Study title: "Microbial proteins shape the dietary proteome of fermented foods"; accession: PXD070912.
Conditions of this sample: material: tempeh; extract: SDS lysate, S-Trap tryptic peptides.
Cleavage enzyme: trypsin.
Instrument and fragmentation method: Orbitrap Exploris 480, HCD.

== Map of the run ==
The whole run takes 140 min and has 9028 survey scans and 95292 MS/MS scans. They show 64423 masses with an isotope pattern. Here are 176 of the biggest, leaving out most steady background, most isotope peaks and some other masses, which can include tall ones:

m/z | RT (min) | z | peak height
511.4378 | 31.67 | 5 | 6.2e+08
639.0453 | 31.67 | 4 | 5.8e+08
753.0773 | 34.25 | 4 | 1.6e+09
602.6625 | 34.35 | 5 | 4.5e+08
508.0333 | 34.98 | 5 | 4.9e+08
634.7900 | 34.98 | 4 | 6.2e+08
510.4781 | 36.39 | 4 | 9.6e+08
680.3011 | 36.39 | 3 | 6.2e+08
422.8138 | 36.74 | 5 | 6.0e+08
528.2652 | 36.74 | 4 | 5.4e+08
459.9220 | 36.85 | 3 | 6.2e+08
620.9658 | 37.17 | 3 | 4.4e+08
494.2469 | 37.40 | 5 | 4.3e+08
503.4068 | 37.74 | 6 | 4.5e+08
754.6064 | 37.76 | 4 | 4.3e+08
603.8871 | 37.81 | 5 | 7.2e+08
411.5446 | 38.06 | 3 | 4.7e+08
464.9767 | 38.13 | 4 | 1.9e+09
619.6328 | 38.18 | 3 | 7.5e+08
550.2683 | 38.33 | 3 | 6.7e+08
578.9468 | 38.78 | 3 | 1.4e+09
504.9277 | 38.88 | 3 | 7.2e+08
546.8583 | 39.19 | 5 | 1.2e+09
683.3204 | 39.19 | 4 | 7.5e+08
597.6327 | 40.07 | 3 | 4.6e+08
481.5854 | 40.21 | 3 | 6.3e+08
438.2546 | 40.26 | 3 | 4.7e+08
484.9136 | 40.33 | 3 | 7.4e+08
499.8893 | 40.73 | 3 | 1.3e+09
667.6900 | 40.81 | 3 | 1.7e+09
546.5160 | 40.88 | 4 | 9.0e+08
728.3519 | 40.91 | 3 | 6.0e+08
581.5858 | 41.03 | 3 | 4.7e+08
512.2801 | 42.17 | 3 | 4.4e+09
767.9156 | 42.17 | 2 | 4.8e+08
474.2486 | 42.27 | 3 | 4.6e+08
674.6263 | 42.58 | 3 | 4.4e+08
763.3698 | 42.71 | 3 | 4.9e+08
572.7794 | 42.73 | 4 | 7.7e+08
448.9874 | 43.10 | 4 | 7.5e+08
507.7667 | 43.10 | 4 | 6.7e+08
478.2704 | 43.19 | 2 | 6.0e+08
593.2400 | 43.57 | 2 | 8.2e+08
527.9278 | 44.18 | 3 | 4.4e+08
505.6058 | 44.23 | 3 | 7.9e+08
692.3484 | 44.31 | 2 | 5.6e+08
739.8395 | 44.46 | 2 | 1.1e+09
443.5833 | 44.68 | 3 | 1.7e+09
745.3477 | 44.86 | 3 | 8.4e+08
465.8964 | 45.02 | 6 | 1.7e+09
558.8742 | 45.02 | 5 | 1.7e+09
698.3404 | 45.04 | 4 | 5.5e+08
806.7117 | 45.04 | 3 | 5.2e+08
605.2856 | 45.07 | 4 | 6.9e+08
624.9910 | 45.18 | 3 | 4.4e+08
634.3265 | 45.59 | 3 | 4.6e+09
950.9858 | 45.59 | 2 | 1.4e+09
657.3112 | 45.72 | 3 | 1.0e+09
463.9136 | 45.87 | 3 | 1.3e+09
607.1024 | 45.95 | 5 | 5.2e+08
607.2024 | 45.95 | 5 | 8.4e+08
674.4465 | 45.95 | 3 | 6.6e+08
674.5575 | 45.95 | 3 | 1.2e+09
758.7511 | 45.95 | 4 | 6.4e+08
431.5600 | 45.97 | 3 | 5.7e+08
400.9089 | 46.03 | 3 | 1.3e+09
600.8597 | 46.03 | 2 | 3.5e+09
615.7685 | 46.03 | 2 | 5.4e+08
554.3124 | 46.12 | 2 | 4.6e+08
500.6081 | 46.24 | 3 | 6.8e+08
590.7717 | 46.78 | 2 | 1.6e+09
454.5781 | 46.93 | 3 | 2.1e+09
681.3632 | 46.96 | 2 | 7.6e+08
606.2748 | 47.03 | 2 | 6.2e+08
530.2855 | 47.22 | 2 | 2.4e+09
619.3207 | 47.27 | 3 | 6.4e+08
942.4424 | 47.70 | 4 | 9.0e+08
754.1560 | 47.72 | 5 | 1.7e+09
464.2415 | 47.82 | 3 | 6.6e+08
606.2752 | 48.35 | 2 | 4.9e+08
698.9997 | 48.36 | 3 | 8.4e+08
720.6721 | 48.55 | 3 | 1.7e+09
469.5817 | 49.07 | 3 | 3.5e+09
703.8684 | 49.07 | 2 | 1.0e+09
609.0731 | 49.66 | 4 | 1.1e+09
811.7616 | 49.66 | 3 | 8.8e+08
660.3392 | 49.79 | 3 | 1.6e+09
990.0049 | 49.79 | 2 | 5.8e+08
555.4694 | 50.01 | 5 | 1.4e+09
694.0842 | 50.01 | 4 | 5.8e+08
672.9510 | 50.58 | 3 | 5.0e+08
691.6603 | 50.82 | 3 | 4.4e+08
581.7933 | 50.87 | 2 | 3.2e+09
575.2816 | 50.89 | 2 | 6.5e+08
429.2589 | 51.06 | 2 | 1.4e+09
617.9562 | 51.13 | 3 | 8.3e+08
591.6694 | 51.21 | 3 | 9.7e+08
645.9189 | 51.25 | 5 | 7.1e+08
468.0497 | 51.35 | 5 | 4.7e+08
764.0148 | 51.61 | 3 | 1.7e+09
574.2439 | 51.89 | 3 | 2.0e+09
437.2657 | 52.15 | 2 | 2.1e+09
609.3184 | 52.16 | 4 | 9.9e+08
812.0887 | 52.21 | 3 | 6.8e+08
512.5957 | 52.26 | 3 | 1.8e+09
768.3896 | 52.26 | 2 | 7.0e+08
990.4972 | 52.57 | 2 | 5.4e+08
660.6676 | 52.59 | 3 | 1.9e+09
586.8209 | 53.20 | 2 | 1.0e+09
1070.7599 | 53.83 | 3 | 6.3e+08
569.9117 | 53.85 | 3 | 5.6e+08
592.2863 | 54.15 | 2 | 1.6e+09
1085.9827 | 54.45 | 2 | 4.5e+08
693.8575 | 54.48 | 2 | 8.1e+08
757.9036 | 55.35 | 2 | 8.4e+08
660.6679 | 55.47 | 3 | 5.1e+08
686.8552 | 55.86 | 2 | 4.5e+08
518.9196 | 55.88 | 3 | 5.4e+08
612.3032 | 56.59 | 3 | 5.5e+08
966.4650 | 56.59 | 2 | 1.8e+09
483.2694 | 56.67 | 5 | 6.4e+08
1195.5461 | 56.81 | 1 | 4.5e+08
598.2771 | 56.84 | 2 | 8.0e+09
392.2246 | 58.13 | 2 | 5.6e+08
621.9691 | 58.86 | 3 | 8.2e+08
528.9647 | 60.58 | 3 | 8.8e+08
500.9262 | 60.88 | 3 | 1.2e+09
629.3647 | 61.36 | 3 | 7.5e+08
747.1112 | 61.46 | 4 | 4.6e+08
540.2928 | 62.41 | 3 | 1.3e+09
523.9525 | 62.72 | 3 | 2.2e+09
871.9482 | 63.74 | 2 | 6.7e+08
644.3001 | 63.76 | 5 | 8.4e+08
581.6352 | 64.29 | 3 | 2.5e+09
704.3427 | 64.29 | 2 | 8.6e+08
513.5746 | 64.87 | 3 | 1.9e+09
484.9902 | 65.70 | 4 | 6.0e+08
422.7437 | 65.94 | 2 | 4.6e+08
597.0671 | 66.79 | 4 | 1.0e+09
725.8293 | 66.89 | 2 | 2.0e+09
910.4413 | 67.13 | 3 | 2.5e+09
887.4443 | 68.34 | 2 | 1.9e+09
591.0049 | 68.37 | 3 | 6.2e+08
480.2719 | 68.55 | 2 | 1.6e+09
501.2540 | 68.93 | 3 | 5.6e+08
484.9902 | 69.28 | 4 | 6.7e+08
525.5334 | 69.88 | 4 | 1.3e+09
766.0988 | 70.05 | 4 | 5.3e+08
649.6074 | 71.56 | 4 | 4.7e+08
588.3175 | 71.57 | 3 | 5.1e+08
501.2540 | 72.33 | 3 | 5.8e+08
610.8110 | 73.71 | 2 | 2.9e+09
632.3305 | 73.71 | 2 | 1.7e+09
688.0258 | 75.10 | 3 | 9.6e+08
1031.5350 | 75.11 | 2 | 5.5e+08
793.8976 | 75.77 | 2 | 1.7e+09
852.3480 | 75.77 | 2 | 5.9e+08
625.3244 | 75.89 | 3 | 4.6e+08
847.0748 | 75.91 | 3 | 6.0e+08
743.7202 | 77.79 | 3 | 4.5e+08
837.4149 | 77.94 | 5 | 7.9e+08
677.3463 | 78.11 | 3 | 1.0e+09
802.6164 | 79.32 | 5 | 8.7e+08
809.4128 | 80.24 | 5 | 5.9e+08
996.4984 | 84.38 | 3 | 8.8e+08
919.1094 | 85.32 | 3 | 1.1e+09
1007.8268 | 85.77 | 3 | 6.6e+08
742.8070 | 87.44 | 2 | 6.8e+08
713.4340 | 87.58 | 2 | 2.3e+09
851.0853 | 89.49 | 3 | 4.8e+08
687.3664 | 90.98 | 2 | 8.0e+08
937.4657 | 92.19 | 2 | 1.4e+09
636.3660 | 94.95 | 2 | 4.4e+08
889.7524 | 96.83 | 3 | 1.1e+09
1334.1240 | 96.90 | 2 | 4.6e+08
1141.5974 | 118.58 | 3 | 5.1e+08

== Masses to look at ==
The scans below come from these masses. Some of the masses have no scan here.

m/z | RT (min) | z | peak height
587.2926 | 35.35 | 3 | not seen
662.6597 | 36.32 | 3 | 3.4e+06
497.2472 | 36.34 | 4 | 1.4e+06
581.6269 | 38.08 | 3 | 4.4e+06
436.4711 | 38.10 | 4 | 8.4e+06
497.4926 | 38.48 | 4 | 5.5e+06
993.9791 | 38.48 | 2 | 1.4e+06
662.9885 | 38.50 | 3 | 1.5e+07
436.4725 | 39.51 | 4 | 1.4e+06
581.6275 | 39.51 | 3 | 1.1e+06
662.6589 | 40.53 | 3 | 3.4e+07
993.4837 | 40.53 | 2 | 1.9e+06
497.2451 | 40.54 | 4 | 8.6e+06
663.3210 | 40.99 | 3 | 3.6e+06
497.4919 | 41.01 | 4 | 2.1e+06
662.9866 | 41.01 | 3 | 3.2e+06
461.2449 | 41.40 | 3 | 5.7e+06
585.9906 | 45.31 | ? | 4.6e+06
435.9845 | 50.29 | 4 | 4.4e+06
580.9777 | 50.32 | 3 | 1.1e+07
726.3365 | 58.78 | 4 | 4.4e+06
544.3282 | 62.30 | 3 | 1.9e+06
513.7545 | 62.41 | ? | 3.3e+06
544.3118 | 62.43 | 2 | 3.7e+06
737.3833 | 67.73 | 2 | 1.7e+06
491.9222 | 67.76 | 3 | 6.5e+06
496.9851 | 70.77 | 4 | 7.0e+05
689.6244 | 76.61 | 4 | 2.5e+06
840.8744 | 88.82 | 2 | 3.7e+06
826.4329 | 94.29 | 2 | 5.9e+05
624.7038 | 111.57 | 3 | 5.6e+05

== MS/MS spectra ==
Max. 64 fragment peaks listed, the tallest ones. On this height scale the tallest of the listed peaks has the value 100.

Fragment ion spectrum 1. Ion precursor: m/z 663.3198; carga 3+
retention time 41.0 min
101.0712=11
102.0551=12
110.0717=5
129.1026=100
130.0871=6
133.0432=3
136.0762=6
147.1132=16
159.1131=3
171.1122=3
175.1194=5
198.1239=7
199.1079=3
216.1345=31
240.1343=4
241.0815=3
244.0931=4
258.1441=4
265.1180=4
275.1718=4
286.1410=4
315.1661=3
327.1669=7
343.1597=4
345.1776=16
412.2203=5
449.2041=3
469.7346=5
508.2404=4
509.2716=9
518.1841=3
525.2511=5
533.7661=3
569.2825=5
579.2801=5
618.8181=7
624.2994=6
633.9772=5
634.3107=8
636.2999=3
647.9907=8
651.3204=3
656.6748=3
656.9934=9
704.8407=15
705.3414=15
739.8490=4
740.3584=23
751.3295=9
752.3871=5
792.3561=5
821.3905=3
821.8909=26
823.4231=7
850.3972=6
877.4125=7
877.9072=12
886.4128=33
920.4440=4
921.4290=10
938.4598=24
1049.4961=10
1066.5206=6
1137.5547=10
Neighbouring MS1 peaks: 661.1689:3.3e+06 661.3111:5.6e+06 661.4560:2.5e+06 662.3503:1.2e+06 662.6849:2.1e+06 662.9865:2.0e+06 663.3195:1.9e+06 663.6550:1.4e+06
ID: SKEYAGDVAQN[+0.9840]AKDYAQK via the M+1 peak
Match confidence: strong
Ions assigned:
129.1026: y1-18
886.4128: y16^2
216.1345: b2
821.8909: y15^2
938.4598: y8
740.3584: y14^2
345.1776: b3
147.1132: y1
705.3414: y13^2+i
704.8407: y13^2
102.0551: imm(E)
877.9072: y16-17^2
101.0712: imm(Q)
921.4290: b9
1137.5547: y10
1049.4961: b10
509.2716: y4
751.3295: b7
634.3107: y17^3+i
327.1669: b3-18
618.8181: y11^2
877.4125: y16-18^2
198.1239: b2-18
850.3972: b8
136.0762: imm(Y)
1066.5206: y9
624.2994: y5
130.0871: y1-17
412.2203: y7^2
579.2801: b5
633.9772: y17^3
569.2825: y10^2
525.2511: b10^2
752.3871: y6
469.7346: y8^2
508.2404: b4
244.0931: internal QN[+0.9840]
258.1441: y2-17
275.1718: y2
286.1410: internal DVA
343.1597: internal AGDV
739.8490: b14^2
920.4440: y8-18
199.1079: b2-17
171.1122: internal VA
315.1661: internal N[+0.9840]AK
533.7661: y9^2
636.2999: b6

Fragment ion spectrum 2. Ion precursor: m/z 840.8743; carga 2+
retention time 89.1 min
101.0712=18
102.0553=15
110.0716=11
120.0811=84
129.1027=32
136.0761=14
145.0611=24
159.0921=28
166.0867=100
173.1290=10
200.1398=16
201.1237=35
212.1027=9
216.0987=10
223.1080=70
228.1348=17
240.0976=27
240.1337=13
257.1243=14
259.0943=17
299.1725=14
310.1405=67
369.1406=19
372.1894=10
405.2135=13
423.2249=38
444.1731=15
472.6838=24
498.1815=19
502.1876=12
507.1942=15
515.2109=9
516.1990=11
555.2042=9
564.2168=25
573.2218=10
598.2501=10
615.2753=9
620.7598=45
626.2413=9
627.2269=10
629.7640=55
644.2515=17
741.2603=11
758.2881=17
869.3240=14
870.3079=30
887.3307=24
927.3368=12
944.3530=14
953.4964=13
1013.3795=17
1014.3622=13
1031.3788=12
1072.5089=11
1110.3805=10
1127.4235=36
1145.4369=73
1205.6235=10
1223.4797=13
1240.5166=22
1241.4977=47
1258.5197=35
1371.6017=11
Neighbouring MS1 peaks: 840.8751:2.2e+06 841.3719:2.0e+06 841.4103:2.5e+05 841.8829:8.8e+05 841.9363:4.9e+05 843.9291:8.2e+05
ID: QQEEENEGSNILSGF
Match confidence: very strong
Ions assigned:
166.0867: y1
120.0811: imm(F)
1145.4369: b10
223.1080: y2
310.1405: y3
1241.4977: b11-17
423.2249: y4
1127.4235: b10-18
201.1237: internal LS
1258.5197: b11
870.3079: b7-17
240.0976: b2-17
887.3307: b7
145.0611: internal GS
1240.5166: b11-18
369.1406: b3-17
498.1815: b4-17
101.0712: a1
1013.3795: b9-18
758.2881: b6
644.2515: b5
259.0943: internal EE
228.1348: internal NI
200.1398: internal NI-28
102.0553: imm(E)
944.3530: b8
869.3240: b7-18
257.1243: b2
1014.3622: b9-17
405.2135: y4-18
927.3368: b8-17
1031.3788: b9
741.2603: b6-17
1371.6017: b12
372.1894: internal GSNI
627.2269: b5-17
173.1290: internal LS-28
626.2413: b5-18
515.2109: b4

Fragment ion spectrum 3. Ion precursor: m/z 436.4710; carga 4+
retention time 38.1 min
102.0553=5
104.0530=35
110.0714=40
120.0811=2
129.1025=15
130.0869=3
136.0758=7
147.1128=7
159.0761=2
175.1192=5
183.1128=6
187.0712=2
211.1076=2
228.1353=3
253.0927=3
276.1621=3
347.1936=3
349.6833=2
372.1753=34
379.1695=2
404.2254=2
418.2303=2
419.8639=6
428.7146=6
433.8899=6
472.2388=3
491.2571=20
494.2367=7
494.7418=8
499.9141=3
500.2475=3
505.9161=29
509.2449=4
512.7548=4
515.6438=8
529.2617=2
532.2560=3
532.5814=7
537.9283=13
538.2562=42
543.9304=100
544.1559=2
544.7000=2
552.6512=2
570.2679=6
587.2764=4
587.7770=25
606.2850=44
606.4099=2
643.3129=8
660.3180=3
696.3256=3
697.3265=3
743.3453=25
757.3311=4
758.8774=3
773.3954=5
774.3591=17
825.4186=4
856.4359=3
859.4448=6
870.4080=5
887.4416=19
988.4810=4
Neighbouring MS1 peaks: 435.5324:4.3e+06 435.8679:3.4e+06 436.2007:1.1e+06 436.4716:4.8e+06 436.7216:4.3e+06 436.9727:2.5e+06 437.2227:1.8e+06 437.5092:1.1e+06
ID: INTDRGVMIHDSQTR
Match confidence: very strong
Ions assigned:
543.9304: y14^3
606.2850: y5
110.0714: imm(H)
104.0530: imm(M)
372.1753: y6^2
505.9161: y13^3
743.3453: y6
491.2571: y4
887.4416: b8
494.7418: y8^2+i
494.2367: y8^2
433.8899: y11^3
859.4448: a8
428.7146: y7^2
175.1192: y1
870.4080: b8-17
228.1353: b2
472.2388: y12^3
856.4359: y7
253.0927: internal HD
404.2254: y3
211.1076: b2-17

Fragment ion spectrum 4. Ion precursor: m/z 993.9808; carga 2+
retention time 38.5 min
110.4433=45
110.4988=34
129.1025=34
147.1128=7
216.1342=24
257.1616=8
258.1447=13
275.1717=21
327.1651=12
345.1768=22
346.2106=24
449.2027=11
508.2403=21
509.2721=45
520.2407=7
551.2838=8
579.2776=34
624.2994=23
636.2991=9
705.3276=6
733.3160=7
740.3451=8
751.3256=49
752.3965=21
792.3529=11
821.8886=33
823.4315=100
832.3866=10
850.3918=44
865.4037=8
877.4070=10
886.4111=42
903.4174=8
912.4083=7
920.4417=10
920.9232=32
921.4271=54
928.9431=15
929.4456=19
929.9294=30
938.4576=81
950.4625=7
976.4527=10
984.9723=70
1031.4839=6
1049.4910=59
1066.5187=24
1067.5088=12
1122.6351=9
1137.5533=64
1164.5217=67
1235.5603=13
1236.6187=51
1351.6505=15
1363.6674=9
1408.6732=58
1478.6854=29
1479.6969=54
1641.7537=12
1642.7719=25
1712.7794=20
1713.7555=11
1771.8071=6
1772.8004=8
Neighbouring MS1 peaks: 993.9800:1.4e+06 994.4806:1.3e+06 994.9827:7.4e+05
ID: SKEYAGDVAQN[+0.9840]AKDYAQK
Match confidence: very strong
Ions assigned:
823.4315: y7
938.4576: y8
984.9723: p-18^2
1164.5217: b11
1137.5533: y10
1049.4910: b10
1408.6732: y13
921.4271: b9
1479.6969: y14
1236.6187: y11
751.3256: b7
509.2721: y4
850.3918: b8
886.4111: y16^2
579.2776: b5
129.1025: y1-18
821.8886: y15^2
920.9232: b17^2
1478.6854: b14
1642.7719: y15
1066.5187: y9
216.1342: b2
346.2106: y3
624.2994: y5
345.1768: b3
275.1717: y2
752.3965: y6
508.2403: b4
1712.7794: b16
1351.6505: y12
1235.5603: b12
258.1447: y2-17
1641.7537: b15
327.1651: b3-18
877.4070: y16-18^2
832.3866: b8-18
920.4417: y8-18
636.2991: b6
903.4174: b9-18
257.1616: y2-18
1772.8004: y16+i
551.2838: a5
733.3160: b7-18
912.4083: b17-17^2
147.1128: y1
950.4625: y17^2
1771.8071: y16
1031.4839: b10-18

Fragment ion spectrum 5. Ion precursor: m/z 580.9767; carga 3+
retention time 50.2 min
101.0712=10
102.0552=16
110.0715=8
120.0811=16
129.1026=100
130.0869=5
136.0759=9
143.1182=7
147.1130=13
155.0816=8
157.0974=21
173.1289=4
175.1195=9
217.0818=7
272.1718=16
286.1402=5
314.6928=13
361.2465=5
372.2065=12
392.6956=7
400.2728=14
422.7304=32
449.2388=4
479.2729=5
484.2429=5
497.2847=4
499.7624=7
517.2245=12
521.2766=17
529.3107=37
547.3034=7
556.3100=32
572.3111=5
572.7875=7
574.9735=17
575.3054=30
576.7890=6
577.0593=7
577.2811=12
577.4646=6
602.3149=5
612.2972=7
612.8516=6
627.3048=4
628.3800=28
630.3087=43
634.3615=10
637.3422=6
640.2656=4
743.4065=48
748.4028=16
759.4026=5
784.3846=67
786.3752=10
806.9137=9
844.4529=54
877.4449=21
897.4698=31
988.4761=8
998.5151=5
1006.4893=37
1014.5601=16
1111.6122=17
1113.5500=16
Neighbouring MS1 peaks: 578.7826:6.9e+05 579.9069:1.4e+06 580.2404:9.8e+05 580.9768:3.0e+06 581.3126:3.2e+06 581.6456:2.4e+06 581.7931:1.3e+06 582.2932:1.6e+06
ID: KGESDLPGLTDVEKPR
Match confidence: very strong
Ions assigned:
784.3846: b8
844.4529: y7
743.4065: y6
630.3087: b6
529.3107: y4
556.3100: y10^2
422.7304: y7^2
897.4698: b9
575.3054: p-17^3
628.3800: y5
574.9735: p-18^3
1111.6122: y10
1113.5500: b11
272.1718: y2
1014.5601: y9
102.0552: imm(E)
314.6928: y5^2
517.2245: b5
372.2065: y6^2
175.1195: y1
806.9137: y15^2
155.0816: internal PG
217.0818: internal ES
499.7624: b10^2
547.3034: y10-18^2
392.6956: b8^2
612.2972: b6-18
612.8516: y11^2
484.2429: internal PGLTD
998.5151: b10
602.3149: a6
479.2729: y8^2
449.2388: b9^2

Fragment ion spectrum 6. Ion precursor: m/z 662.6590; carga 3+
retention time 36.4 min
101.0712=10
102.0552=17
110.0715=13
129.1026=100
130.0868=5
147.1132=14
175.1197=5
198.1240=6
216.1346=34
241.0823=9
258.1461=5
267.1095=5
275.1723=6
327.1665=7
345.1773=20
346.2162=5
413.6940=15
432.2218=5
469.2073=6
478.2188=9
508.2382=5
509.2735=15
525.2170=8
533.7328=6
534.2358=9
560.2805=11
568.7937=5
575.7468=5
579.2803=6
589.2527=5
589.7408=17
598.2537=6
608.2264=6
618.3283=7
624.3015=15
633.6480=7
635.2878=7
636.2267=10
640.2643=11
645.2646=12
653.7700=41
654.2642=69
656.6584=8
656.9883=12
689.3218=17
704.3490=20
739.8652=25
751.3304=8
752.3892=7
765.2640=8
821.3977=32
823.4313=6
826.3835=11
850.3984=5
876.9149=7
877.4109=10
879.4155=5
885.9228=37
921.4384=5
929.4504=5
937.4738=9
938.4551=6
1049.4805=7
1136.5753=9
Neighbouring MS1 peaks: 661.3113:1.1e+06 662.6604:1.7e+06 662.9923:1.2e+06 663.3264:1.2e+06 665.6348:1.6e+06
Against scan 4, this peptide measures about 0.99 Da lighter. Shared peaks include scan 4's b9, b10, y1, y2, y4, y5, y6 and y7. Shifted by that mass, divided by the ion's charge: scan 4's y8 to 937.4738, y10 to 1136.5753, y15^2 to 821.3977, y16^2 to 885.9228.
ID: SKEYAGDVAQNAKDYAQK
Match confidence: very strong
Ions assigned:
129.1026: y1-18
885.9228: y16^2
216.1346: b2
821.3977: y15^2
739.8652: y14^2
704.3490: y13^2
345.1773: b3
102.0552: imm(E)
509.2735: y4
624.3015: y5
147.1132: y1
656.9883: p-17^3
560.2805: y10-17^2
101.0712: imm(Q)
877.4109: y16-17^2
937.4738: y8
1136.5753: y10
751.3304: b7
656.6584: p-18^3
618.3283: y11^2
876.9149: y16-18^2
752.3892: y6
327.1665: b3-18
1049.4805: b10
633.6480: y17^3
579.2803: b5
198.1240: b2-18
823.4313: y7
275.1723: y2
568.7937: y10^2
508.2382: b4
921.4384: b9
850.3984: b8
258.1461: y2-17
130.0868: y1-17

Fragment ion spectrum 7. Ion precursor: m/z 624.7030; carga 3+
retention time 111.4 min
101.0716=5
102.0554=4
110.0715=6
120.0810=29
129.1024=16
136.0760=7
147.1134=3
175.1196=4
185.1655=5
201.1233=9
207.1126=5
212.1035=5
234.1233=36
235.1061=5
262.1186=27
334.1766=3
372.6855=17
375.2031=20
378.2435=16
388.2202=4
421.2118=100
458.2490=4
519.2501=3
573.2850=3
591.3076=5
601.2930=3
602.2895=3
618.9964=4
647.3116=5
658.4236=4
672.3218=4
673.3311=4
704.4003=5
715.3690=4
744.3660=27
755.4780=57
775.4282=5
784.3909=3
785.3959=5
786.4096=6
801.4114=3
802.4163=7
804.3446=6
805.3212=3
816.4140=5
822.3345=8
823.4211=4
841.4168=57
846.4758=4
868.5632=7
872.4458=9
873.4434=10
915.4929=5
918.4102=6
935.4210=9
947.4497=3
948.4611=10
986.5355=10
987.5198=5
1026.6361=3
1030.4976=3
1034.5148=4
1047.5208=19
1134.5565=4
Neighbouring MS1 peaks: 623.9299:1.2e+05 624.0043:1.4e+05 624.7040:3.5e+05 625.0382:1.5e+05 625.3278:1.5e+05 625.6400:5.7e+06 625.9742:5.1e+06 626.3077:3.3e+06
ID: YAVVSAIAASAIPSLVLAR
Match confidence: very strong
Ions assigned:
755.4780: y7
378.2435: y7^2
986.5355: b11-18
868.5632: y8
136.0760: imm(Y)
915.4929: b10-18
591.3076: b6
235.1061: b2
207.1126: a2
775.4282: b8
704.4003: b7
658.4236: y6
175.1196: y1
846.4758: b9
334.1766: b3
1026.6361: y10

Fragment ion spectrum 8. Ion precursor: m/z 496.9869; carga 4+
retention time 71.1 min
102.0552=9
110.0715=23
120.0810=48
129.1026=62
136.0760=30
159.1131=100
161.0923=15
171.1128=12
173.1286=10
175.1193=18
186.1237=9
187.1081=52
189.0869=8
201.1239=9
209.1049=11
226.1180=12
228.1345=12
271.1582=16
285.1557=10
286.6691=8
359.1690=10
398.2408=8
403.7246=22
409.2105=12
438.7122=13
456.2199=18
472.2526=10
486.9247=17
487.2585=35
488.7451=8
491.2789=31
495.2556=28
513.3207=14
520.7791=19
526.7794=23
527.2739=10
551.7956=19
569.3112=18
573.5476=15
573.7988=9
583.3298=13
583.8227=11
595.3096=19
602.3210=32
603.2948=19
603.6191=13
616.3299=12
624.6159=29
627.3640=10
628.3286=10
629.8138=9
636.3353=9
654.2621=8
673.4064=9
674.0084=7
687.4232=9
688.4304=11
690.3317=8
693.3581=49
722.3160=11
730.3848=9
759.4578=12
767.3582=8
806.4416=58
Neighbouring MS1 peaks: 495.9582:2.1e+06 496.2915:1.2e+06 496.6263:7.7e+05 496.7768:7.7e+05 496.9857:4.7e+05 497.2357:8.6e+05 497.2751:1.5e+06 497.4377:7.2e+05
ID: unknown

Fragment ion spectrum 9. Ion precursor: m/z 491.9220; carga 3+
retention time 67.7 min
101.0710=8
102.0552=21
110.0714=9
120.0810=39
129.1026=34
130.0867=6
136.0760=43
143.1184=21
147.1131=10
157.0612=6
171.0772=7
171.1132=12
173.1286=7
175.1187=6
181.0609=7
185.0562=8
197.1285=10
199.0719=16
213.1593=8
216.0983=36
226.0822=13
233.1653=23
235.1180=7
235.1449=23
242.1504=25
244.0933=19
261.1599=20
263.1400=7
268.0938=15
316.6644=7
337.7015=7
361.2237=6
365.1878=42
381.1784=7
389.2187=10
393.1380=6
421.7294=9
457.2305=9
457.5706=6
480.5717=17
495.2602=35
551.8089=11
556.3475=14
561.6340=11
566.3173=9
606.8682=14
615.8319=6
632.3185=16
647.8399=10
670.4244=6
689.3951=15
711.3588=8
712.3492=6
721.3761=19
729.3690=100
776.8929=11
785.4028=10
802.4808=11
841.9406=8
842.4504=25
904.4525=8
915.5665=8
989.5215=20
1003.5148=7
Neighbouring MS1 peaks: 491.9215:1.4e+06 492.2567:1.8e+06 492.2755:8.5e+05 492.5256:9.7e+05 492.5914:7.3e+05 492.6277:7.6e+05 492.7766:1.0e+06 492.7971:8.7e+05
ID: NEGALFLPHFNSK
Match confidence: very strong
Ions assigned:
729.3690: y6
365.1878: y6^2
120.0810: imm(F)
216.0983: a2
495.2602: y4
129.1026: y1-18
842.4504: b8
242.1504: internal GAL
233.1653: internal LF-28
102.0552: imm(E)
261.1599: internal LF
989.5215: y8
244.0933: b2
632.3185: y5
226.0822: b2-18
551.8089: y9^2
147.1131: y1
389.2187: internal GALF
421.7294: y7^2
110.0714: imm(H)
711.3588: y6-18
235.1180: internal PH
316.6644: y5^2
130.0867: y1-17
615.8319: y11^2
712.3492: y6-17

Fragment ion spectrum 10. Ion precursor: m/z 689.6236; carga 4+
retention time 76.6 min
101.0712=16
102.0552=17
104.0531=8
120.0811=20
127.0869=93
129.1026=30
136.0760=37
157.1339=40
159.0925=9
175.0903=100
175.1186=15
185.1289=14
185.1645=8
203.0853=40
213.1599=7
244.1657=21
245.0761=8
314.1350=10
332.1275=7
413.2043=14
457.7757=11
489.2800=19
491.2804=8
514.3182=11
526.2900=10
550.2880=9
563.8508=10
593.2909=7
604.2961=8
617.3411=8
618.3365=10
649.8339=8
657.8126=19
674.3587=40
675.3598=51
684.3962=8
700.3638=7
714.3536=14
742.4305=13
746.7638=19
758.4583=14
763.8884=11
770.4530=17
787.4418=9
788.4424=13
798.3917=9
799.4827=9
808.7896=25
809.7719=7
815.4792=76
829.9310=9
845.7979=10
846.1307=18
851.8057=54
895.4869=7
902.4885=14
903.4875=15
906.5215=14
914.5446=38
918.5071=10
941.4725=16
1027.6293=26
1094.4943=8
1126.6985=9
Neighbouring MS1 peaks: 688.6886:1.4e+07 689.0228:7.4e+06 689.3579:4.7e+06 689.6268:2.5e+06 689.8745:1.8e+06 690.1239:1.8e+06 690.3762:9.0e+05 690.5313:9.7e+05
ID: AMEDAGLQKSQIDEIVLVGGSTRIPK
Match confidence: very strong
Ions assigned:
175.0903: a2
815.4792: y8
851.8057: y24^3
203.0853: b2
914.5446: y9
129.1026: y1-18
1027.6293: y10
808.7896: y23^3
244.1657: y2
746.7638: y21^3
102.0552: imm(E)
770.4530: y22^3
101.0712: imm(Q)
906.5215: y17^2
758.4583: y7
742.4305: y14^2
457.7757: y9^2
514.3182: y10^2
563.8508: y11^2
1126.6985: y11
245.0761: internal ED
104.0531: imm(M)
185.1645: internal IV-28
684.3962: y6-17
332.1275: b3
895.4869: y25^3
213.1599: internal IV

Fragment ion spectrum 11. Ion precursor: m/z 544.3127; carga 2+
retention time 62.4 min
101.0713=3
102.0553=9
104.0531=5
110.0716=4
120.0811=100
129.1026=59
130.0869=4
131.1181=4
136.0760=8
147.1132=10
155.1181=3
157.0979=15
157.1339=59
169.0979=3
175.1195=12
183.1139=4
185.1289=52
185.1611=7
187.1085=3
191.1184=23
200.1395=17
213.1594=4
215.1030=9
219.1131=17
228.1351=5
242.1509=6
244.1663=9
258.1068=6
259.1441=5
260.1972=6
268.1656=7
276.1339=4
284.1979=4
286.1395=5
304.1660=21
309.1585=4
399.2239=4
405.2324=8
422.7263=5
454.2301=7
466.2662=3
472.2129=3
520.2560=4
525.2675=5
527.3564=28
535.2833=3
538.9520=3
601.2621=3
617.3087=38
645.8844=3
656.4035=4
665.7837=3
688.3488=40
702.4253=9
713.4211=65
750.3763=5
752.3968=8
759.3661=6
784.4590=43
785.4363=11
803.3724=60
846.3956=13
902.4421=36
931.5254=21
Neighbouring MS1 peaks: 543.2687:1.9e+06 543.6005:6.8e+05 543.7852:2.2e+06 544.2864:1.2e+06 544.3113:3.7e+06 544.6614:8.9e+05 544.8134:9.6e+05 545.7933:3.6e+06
ID: GVFAGEPAVIK
Match confidence: very strong
Ions assigned:
120.0811: imm(F)
713.4211: y7
129.1026: a2
784.4590: y8
527.3564: y5
304.1660: b3
931.5254: y9
157.0979: b2
147.1132: y1
102.0553: imm(E)
268.1656: internal PAV
258.1068: internal AGE
260.1972: y2
130.0869: y1-17
284.1979: internal AVI
656.4035: y6
276.1339: internal FAG
466.2662: y9^2

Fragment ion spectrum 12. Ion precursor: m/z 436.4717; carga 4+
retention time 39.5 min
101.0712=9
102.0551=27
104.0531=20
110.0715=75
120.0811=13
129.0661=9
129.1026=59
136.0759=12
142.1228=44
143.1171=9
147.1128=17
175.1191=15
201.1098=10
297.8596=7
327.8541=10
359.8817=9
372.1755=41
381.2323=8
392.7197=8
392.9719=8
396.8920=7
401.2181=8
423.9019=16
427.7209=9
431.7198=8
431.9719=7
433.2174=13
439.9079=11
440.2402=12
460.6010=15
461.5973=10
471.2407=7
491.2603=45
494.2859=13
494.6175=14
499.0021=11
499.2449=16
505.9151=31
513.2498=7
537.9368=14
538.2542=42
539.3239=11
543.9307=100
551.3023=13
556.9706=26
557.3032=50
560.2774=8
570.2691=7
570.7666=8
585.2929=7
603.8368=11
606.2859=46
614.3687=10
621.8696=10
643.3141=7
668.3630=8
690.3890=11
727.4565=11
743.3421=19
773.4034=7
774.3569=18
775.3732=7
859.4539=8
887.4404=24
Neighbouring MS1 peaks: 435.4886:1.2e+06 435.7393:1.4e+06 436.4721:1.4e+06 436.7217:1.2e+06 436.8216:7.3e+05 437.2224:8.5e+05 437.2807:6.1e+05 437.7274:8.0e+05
Same precursor as scan 3. Shared peaks include that scan's b8, y1, y4, y5, y6, y6^2, y13^3 and y14^3.
ID: INTDRGVMIHDSQTR
Match confidence: very strong
Ions assigned:
543.9307: y14^3
110.0715: imm(H)
606.2859: y5
491.2603: y4
372.1755: y6^2
505.9151: y13^3
887.4404: b8
104.0531: imm(M)
743.3421: y6
175.1191: y1
101.0712: imm(Q)
431.9719: p-18^4

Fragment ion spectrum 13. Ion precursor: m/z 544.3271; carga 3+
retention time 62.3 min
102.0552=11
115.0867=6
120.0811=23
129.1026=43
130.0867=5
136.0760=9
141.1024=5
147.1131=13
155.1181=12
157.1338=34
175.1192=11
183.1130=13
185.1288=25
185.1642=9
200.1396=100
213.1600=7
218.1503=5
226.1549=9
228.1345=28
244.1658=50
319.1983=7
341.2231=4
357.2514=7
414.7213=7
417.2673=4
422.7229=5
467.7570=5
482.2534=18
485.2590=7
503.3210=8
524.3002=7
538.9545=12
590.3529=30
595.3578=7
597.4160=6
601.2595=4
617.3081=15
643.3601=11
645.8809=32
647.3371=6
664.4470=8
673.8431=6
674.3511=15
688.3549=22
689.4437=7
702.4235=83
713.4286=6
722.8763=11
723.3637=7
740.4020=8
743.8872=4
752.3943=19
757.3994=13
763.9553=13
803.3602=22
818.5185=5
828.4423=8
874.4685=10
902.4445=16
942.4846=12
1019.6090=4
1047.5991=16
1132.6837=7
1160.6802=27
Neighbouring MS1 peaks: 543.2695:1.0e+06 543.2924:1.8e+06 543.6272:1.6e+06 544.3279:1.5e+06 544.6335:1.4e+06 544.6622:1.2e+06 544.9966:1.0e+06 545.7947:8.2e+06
ID: NILTTRNPGPPILPK
Match confidence: very strong
Ions assigned:
200.1396: a2
702.4235: y13^2
244.1658: y2
129.1026: y1-18
645.8809: y12^2
228.1345: b2
147.1131: y1
226.1549: y2-18
664.4470: y6
595.3578: y11^2
357.2514: y3
818.5185: y8
130.0867: y1-17
341.2231: b3
Apparently also in the isolation window: FRLPENANVSAITAK, 3+, precursor 544.30. Ions: y2 218.1503, y3 319.1983, y5 503.3210, y6 590.3529, b5 643.3601, b6 757.3994, b7 828.4423, b8 942.4846

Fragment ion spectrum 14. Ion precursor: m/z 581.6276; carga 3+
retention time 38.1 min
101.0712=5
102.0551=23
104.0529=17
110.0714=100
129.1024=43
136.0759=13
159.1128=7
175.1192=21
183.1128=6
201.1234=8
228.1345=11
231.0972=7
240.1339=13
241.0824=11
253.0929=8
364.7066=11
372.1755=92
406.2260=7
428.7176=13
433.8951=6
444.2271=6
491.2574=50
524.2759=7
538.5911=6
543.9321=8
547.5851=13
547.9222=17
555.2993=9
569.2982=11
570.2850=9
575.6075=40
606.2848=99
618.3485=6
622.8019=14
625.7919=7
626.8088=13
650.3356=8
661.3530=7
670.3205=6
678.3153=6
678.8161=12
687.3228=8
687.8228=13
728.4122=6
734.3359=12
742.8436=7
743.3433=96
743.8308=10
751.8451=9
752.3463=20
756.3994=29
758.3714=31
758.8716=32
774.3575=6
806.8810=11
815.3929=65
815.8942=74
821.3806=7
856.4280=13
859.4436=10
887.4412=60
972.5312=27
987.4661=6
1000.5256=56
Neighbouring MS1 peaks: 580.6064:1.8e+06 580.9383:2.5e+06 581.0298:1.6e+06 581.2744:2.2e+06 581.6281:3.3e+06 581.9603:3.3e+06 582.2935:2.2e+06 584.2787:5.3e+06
The same neutral mass as scan 12, in a different charge state. Recurring here: scan 12's b8, y1, y4, y5, y6, y6^2 and y14^3.
ID: INTDRGVMIHDSQTR
Match confidence: very strong
Ions assigned:
110.0714: imm(H)
606.2848: y5
743.3433: y6
372.1755: y6^2
815.8942: y14^2+i
815.3929: y14^2
887.4412: b8
1000.5256: b9
491.2574: y4
758.8716: y13^2+i
758.3714: y13^2
756.3994: b7
972.5312: a9
175.1192: y1
104.0529: imm(M)
428.7176: y7^2
626.8088: b11^2
856.4280: y7
806.8810: y14-17^2
228.1345: b2
569.2982: b10^2
859.4436: a8
253.0929: internal HD
650.3356: y11^2
543.9321: y14^3
987.4661: y8
670.3205: b12^2
444.2271: b8^2
101.0712: imm(Q)

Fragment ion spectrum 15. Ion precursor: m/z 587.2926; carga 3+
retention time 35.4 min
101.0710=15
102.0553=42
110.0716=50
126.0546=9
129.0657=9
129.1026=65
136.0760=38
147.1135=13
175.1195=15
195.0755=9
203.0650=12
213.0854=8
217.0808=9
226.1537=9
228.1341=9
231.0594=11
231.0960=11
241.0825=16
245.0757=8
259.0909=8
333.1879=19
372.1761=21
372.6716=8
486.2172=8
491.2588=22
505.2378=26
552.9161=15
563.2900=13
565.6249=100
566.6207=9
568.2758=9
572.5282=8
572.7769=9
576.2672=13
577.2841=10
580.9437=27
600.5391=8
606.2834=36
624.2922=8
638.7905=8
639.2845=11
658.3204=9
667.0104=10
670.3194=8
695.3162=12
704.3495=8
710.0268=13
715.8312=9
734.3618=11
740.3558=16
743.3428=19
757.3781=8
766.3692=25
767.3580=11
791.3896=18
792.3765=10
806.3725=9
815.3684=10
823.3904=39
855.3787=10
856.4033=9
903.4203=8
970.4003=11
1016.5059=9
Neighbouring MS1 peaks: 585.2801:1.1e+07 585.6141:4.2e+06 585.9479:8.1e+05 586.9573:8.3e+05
ID: INTDRGVM[+15.9949]IHDSQTR via the M+1 peak
Match confidence: very strong
Ions assigned:
565.6249: p-64^3
110.0716: imm(H)
823.3904: y14^2
606.2834: y5
580.9437: p-18^3
766.3692: y13^2
491.2588: y4
372.1761: y6^2
743.3428: y6
791.3896: y14-64^2
175.1195: y1
101.0710: imm(Q)
577.2841: b10^2
715.8312: y12^2
228.1341: b2
658.3204: y11^2
1016.5059: b9
903.4203: b8

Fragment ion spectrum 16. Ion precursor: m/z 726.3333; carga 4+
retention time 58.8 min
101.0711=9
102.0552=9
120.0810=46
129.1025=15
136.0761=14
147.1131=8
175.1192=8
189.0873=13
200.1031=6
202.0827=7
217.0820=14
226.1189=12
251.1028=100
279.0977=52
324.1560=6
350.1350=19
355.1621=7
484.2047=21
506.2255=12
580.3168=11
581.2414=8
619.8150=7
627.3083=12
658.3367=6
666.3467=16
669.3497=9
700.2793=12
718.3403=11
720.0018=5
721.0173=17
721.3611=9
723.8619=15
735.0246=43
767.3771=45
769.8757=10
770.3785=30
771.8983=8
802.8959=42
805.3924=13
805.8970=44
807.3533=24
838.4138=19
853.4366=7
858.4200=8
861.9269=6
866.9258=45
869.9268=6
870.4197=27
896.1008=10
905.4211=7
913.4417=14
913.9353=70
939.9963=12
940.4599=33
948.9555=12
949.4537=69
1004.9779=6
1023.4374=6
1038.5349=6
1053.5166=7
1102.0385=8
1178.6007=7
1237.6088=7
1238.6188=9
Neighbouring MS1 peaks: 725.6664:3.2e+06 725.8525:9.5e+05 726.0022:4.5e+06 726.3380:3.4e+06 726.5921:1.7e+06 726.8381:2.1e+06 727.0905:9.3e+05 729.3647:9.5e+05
ID: SEPQEEPPEFGAASDGDADRNMVLGKR
Match confidence: strong
Ions assigned:
120.0810: imm(F)
866.9258: y17^2
767.3771: y14^2
735.0246: y21^3
802.8959: y15^2
940.4599: y18^2
484.2047: internal EPQE
838.4138: y16^2
666.3467: y12^2
723.8619: y13^2
217.0820: b2
189.0873: a2
627.3083: y18^3
700.2793: b6
580.3168: y10^2
102.0552: imm(E)
101.0711: imm(Q)
175.1192: y1
1102.0385: y21^2
355.1621: internal EPQ
1053.5166: y20^2
324.1560: internal EPP
1004.9779: y19^2
1023.4374: b9
200.1031: internal GAA

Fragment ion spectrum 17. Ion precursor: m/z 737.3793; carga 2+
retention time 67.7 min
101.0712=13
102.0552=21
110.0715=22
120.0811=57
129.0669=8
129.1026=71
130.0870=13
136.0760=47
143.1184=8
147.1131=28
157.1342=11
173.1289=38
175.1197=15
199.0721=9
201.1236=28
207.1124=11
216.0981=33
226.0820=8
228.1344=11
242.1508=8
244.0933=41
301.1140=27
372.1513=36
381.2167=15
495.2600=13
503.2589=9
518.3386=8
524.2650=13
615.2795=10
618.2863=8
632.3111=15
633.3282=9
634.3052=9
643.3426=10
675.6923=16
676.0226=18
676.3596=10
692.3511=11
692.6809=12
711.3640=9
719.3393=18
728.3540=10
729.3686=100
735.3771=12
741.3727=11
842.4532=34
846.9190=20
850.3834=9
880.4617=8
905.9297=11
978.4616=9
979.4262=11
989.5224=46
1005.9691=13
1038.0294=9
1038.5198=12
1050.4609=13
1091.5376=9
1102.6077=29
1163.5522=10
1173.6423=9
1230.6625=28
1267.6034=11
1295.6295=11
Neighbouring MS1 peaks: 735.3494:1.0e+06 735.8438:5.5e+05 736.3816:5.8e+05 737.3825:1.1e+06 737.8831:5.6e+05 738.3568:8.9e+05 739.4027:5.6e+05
The same neutral mass as scan 9, at another charge and at about the same time. Shared peaks include that scan's b2, y1, y4, y6 and y8.
ID: NEGALFLPHFNSK
Match confidence: very strong
Ions assigned:
729.3686: y6
129.1026: y1-18
120.0811: imm(F)
989.5224: y8
244.0933: b2
372.1513: b4
216.0981: a2
1102.6077: y9
147.1131: y1
1230.6625: y11
301.1140: b3
110.0715: imm(H)
102.0552: imm(E)
632.3111: b6
495.2600: y4
130.0870: y1-17
101.0712: internal GA-28
728.3540: b7-17
615.2795: b6-17
711.3640: y6-18
1173.6423: y10
226.0820: b2-18
129.0669: internal GA
242.1508: internal GAL

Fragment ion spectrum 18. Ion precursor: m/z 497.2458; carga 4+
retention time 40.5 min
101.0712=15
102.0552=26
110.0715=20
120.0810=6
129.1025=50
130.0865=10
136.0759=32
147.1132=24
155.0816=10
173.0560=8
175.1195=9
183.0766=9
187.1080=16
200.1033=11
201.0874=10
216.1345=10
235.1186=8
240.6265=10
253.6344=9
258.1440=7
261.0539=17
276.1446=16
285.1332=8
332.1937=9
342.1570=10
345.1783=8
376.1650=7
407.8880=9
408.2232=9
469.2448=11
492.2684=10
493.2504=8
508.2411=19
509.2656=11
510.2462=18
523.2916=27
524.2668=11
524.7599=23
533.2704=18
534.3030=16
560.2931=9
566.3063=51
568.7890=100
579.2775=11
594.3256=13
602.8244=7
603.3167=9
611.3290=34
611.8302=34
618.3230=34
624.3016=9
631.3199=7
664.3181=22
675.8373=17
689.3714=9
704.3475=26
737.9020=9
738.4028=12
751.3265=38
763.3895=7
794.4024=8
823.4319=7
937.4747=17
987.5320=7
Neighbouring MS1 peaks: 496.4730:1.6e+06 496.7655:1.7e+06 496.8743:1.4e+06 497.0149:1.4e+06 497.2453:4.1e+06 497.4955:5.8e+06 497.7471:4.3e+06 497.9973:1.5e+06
Same neutral mass as scan 6, in a different charge state, but 4 min later. Recurring here: scan 6's b7, y1, y5, y7, y8, y10^2, y11^2 and y13^2.
ID: SKEYAGDVAQNAKDYAQK
Match confidence: very strong
Ions assigned:
568.7890: y10^2
129.1025: y1-18
751.3265: b7
618.3230: y11^2
136.0759: imm(Y)
704.3475: y13^2
102.0552: imm(E)
147.1132: y1
524.7599: y9-17^2
508.2411: b4
533.2704: y9^2
937.4747: y8
675.8373: y12^2
101.0712: imm(Q)
469.2448: y8^2
524.2668: y9-18^2
200.1033: internal AQ
579.2775: b5
130.0865: y1-17
216.1345: b2
624.3016: y5
173.0560: internal GD
345.1783: b3
823.4319: y7
258.1440: y2-17
376.1650: b7^2

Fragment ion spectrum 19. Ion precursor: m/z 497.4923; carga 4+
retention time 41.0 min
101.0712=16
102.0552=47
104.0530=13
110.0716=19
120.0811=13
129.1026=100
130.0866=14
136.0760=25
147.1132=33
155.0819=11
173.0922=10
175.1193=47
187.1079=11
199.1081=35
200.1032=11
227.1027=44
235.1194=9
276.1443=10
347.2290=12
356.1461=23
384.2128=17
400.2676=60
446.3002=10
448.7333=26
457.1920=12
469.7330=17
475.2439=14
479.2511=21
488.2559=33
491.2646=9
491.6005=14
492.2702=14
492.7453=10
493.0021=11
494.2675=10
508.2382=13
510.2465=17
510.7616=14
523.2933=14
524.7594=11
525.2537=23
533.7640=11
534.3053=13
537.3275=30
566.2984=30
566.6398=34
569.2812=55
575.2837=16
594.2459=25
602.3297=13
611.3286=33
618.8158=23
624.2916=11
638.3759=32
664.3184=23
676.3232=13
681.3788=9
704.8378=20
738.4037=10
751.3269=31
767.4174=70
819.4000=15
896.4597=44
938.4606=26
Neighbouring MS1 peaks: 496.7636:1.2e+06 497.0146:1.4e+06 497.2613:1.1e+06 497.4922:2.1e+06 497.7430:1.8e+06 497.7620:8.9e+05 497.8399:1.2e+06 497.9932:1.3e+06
The same neutral mass as scan 4, at another charge, but 3 min later. Recurring here: scan 4's b4, b7, y1 and y8.
ID: SKEYAGDVAQN[+0.9840]AKDYAQK
Match confidence: strong
Alternatives: SKEYAGDVAQNAKDYAQ[+0.9840]K (very weak)
Ions assigned, assuming the first:
129.1026: y1-18
569.2812: y10^2
102.0552: imm(E)
199.1081: b2-17
147.1132: y1
751.3269: b7
938.4606: y8
136.0760: imm(Y)
525.2537: b10^2
618.8158: y11^2
704.8378: y13^2
469.7330: y8^2
101.0712: imm(Q)
130.0866: y1-17
508.2382: b4
676.3232: y12^2
524.7594: y9-18^2
533.7640: y9^2
173.0922: b3^2
491.2646: y4-18

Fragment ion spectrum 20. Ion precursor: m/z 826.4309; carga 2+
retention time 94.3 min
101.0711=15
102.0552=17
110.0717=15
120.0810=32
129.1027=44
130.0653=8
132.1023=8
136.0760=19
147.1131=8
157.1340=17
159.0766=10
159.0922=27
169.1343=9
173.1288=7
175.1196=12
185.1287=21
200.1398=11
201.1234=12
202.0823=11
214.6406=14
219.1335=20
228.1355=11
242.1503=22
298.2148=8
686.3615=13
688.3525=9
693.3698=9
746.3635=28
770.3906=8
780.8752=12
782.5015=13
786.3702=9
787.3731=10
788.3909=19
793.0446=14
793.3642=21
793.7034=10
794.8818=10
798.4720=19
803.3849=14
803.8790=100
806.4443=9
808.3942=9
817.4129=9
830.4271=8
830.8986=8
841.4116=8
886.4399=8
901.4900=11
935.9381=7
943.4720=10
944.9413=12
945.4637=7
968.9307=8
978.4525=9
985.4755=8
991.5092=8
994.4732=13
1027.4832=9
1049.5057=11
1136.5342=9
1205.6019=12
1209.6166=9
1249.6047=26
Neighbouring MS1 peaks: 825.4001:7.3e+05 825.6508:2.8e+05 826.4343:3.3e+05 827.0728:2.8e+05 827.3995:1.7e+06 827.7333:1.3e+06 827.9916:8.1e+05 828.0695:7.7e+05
ID: SNAGLSFTKDDLIASL
Match confidence: moderate
Ions assigned:
120.0810: imm(F)
1249.6047: b12
219.1335: y2
201.1234: y2-18
202.0823: b2
1136.5342: b11
817.4129: p-18^2
1209.6166: y11
132.1023: y1

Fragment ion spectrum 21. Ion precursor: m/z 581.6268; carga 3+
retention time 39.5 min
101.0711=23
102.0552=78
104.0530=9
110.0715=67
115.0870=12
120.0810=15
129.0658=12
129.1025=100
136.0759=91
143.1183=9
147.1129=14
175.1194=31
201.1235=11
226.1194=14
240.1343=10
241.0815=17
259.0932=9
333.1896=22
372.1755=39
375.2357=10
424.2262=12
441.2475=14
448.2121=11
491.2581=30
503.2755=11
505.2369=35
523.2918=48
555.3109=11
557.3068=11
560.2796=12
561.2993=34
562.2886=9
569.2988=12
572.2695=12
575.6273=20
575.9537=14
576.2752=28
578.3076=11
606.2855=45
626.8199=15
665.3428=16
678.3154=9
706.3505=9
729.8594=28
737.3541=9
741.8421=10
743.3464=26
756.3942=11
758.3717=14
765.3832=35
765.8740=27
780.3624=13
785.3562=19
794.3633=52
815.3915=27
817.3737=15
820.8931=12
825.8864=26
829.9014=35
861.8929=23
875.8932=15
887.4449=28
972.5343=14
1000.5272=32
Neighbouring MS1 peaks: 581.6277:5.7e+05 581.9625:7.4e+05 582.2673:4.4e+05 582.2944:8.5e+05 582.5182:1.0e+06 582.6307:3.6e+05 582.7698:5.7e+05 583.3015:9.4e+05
Same neutral mass as scan 12, in a different charge state and at about the same time. Shared peaks include that scan's b8, y1, y4, y5, y6 and y6^2.
ID: INTDRGVMIHDSQTR
Match confidence: very strong
Ions assigned:
110.0715: imm(H)
606.2855: y5
372.1755: y6^2
1000.5272: b9
175.1194: y1
491.2581: y4
887.4449: b8
815.3915: y14^2
743.3464: y6
101.0711: imm(Q)
575.6273: p-18^3
758.3717: y13^2
972.5343: a9
575.9537: p-17^3
569.2988: b10^2
756.3942: b7
104.0530: imm(M)

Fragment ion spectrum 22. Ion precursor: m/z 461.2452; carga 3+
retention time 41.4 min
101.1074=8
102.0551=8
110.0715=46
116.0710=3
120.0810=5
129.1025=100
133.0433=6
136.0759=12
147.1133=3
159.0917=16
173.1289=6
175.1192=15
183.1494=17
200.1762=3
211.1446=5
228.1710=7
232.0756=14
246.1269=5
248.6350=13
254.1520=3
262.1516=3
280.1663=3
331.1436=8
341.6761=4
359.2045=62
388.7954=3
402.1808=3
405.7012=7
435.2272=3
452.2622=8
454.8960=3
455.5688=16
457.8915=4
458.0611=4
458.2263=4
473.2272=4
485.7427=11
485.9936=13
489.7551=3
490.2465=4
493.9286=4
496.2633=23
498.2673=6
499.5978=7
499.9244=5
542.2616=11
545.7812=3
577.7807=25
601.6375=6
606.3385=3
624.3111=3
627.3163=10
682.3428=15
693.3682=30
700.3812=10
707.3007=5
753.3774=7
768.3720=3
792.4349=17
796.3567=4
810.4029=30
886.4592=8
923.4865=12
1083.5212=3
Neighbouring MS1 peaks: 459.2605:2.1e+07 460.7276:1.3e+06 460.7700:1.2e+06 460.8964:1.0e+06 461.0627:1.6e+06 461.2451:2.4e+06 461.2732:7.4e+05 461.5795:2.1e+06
ID: KVAC[+57.0215]IGAWHP[+15.9949]AR
Match confidence: moderate
Ions assigned:
359.2045: y3
110.0715: imm(H)
810.4029: y7
577.7807: y10^2
496.2633: y4
455.5688: p-17^3
159.0917: imm(W)
682.3428: y5
175.1192: y1
232.0756: internal AC[+57.0215]
248.6350: y4^2
923.4865: y8
542.2616: y9^2
700.3812: b7
627.3163: y11^2
886.4592: b8
101.1074: a1
331.1436: internal VAC[+57.0215]
753.3774: y6
228.1710: b2
405.7012: y7^2
133.0433: imm(C(cam))
211.1446: b2-17
341.6761: y5^2
200.1762: a2
1083.5212: y9
402.1808: internal AC[+57.0215]IG

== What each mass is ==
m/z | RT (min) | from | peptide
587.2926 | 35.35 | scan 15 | INTDRGVM[+15.9949]IHDSQTR via the M+1 peak
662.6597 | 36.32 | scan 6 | SKEYAGDVAQNAKDYAQK
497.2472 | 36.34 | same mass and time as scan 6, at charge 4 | SKEYAGDVAQNAKDYAQK
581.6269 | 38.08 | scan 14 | INTDRGVMIHDSQTR
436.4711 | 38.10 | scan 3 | INTDRGVMIHDSQTR
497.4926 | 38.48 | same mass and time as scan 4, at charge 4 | SKEYAGDVAQN[+0.9840]AKDYAQK
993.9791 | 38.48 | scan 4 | SKEYAGDVAQN[+0.9840]AKDYAQK
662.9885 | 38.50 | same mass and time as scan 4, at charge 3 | SKEYAGDVAQN[+0.9840]AKDYAQK
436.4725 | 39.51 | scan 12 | INTDRGVMIHDSQTR
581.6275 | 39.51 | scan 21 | INTDRGVMIHDSQTR
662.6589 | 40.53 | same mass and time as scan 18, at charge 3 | SKEYAGDVAQNAKDYAQK
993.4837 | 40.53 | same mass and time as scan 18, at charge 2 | SKEYAGDVAQNAKDYAQK
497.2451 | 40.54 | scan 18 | SKEYAGDVAQNAKDYAQK
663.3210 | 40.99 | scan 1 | SKEYAGDVAQN[+0.9840]AKDYAQK via the M+1 peak
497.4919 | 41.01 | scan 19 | SKEYAGDVAQN[+0.9840]AKDYAQK (site uncertain)
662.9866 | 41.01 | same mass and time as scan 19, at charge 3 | SKEYAGDVAQN[+0.9840]AKDYAQK (site uncertain)
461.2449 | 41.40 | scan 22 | KVAC[+57.0215]IGAWHP[+15.9949]AR (uncertain)
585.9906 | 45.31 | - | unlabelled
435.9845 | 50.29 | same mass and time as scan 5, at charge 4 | KGESDLPGLTDVEKPR
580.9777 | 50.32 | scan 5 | KGESDLPGLTDVEKPR
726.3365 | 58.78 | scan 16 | SEPQEEPPEFGAASDGDADRNMVLGKR
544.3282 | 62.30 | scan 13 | NILTTRNPGPPILPK
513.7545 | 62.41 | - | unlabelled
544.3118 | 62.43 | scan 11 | GVFAGEPAVIK
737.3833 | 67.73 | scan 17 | NEGALFLPHFNSK
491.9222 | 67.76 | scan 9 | NEGALFLPHFNSK
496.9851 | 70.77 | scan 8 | unlabelled
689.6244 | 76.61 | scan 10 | AMEDAGLQKSQIDEIVLVGGSTRIPK
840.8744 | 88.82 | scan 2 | QQEEENEGSNILSGF
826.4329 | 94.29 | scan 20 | SNAGLSFTKDDLIASL (uncertain)
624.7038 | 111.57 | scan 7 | YAVVSAIAASAIPSLVLAR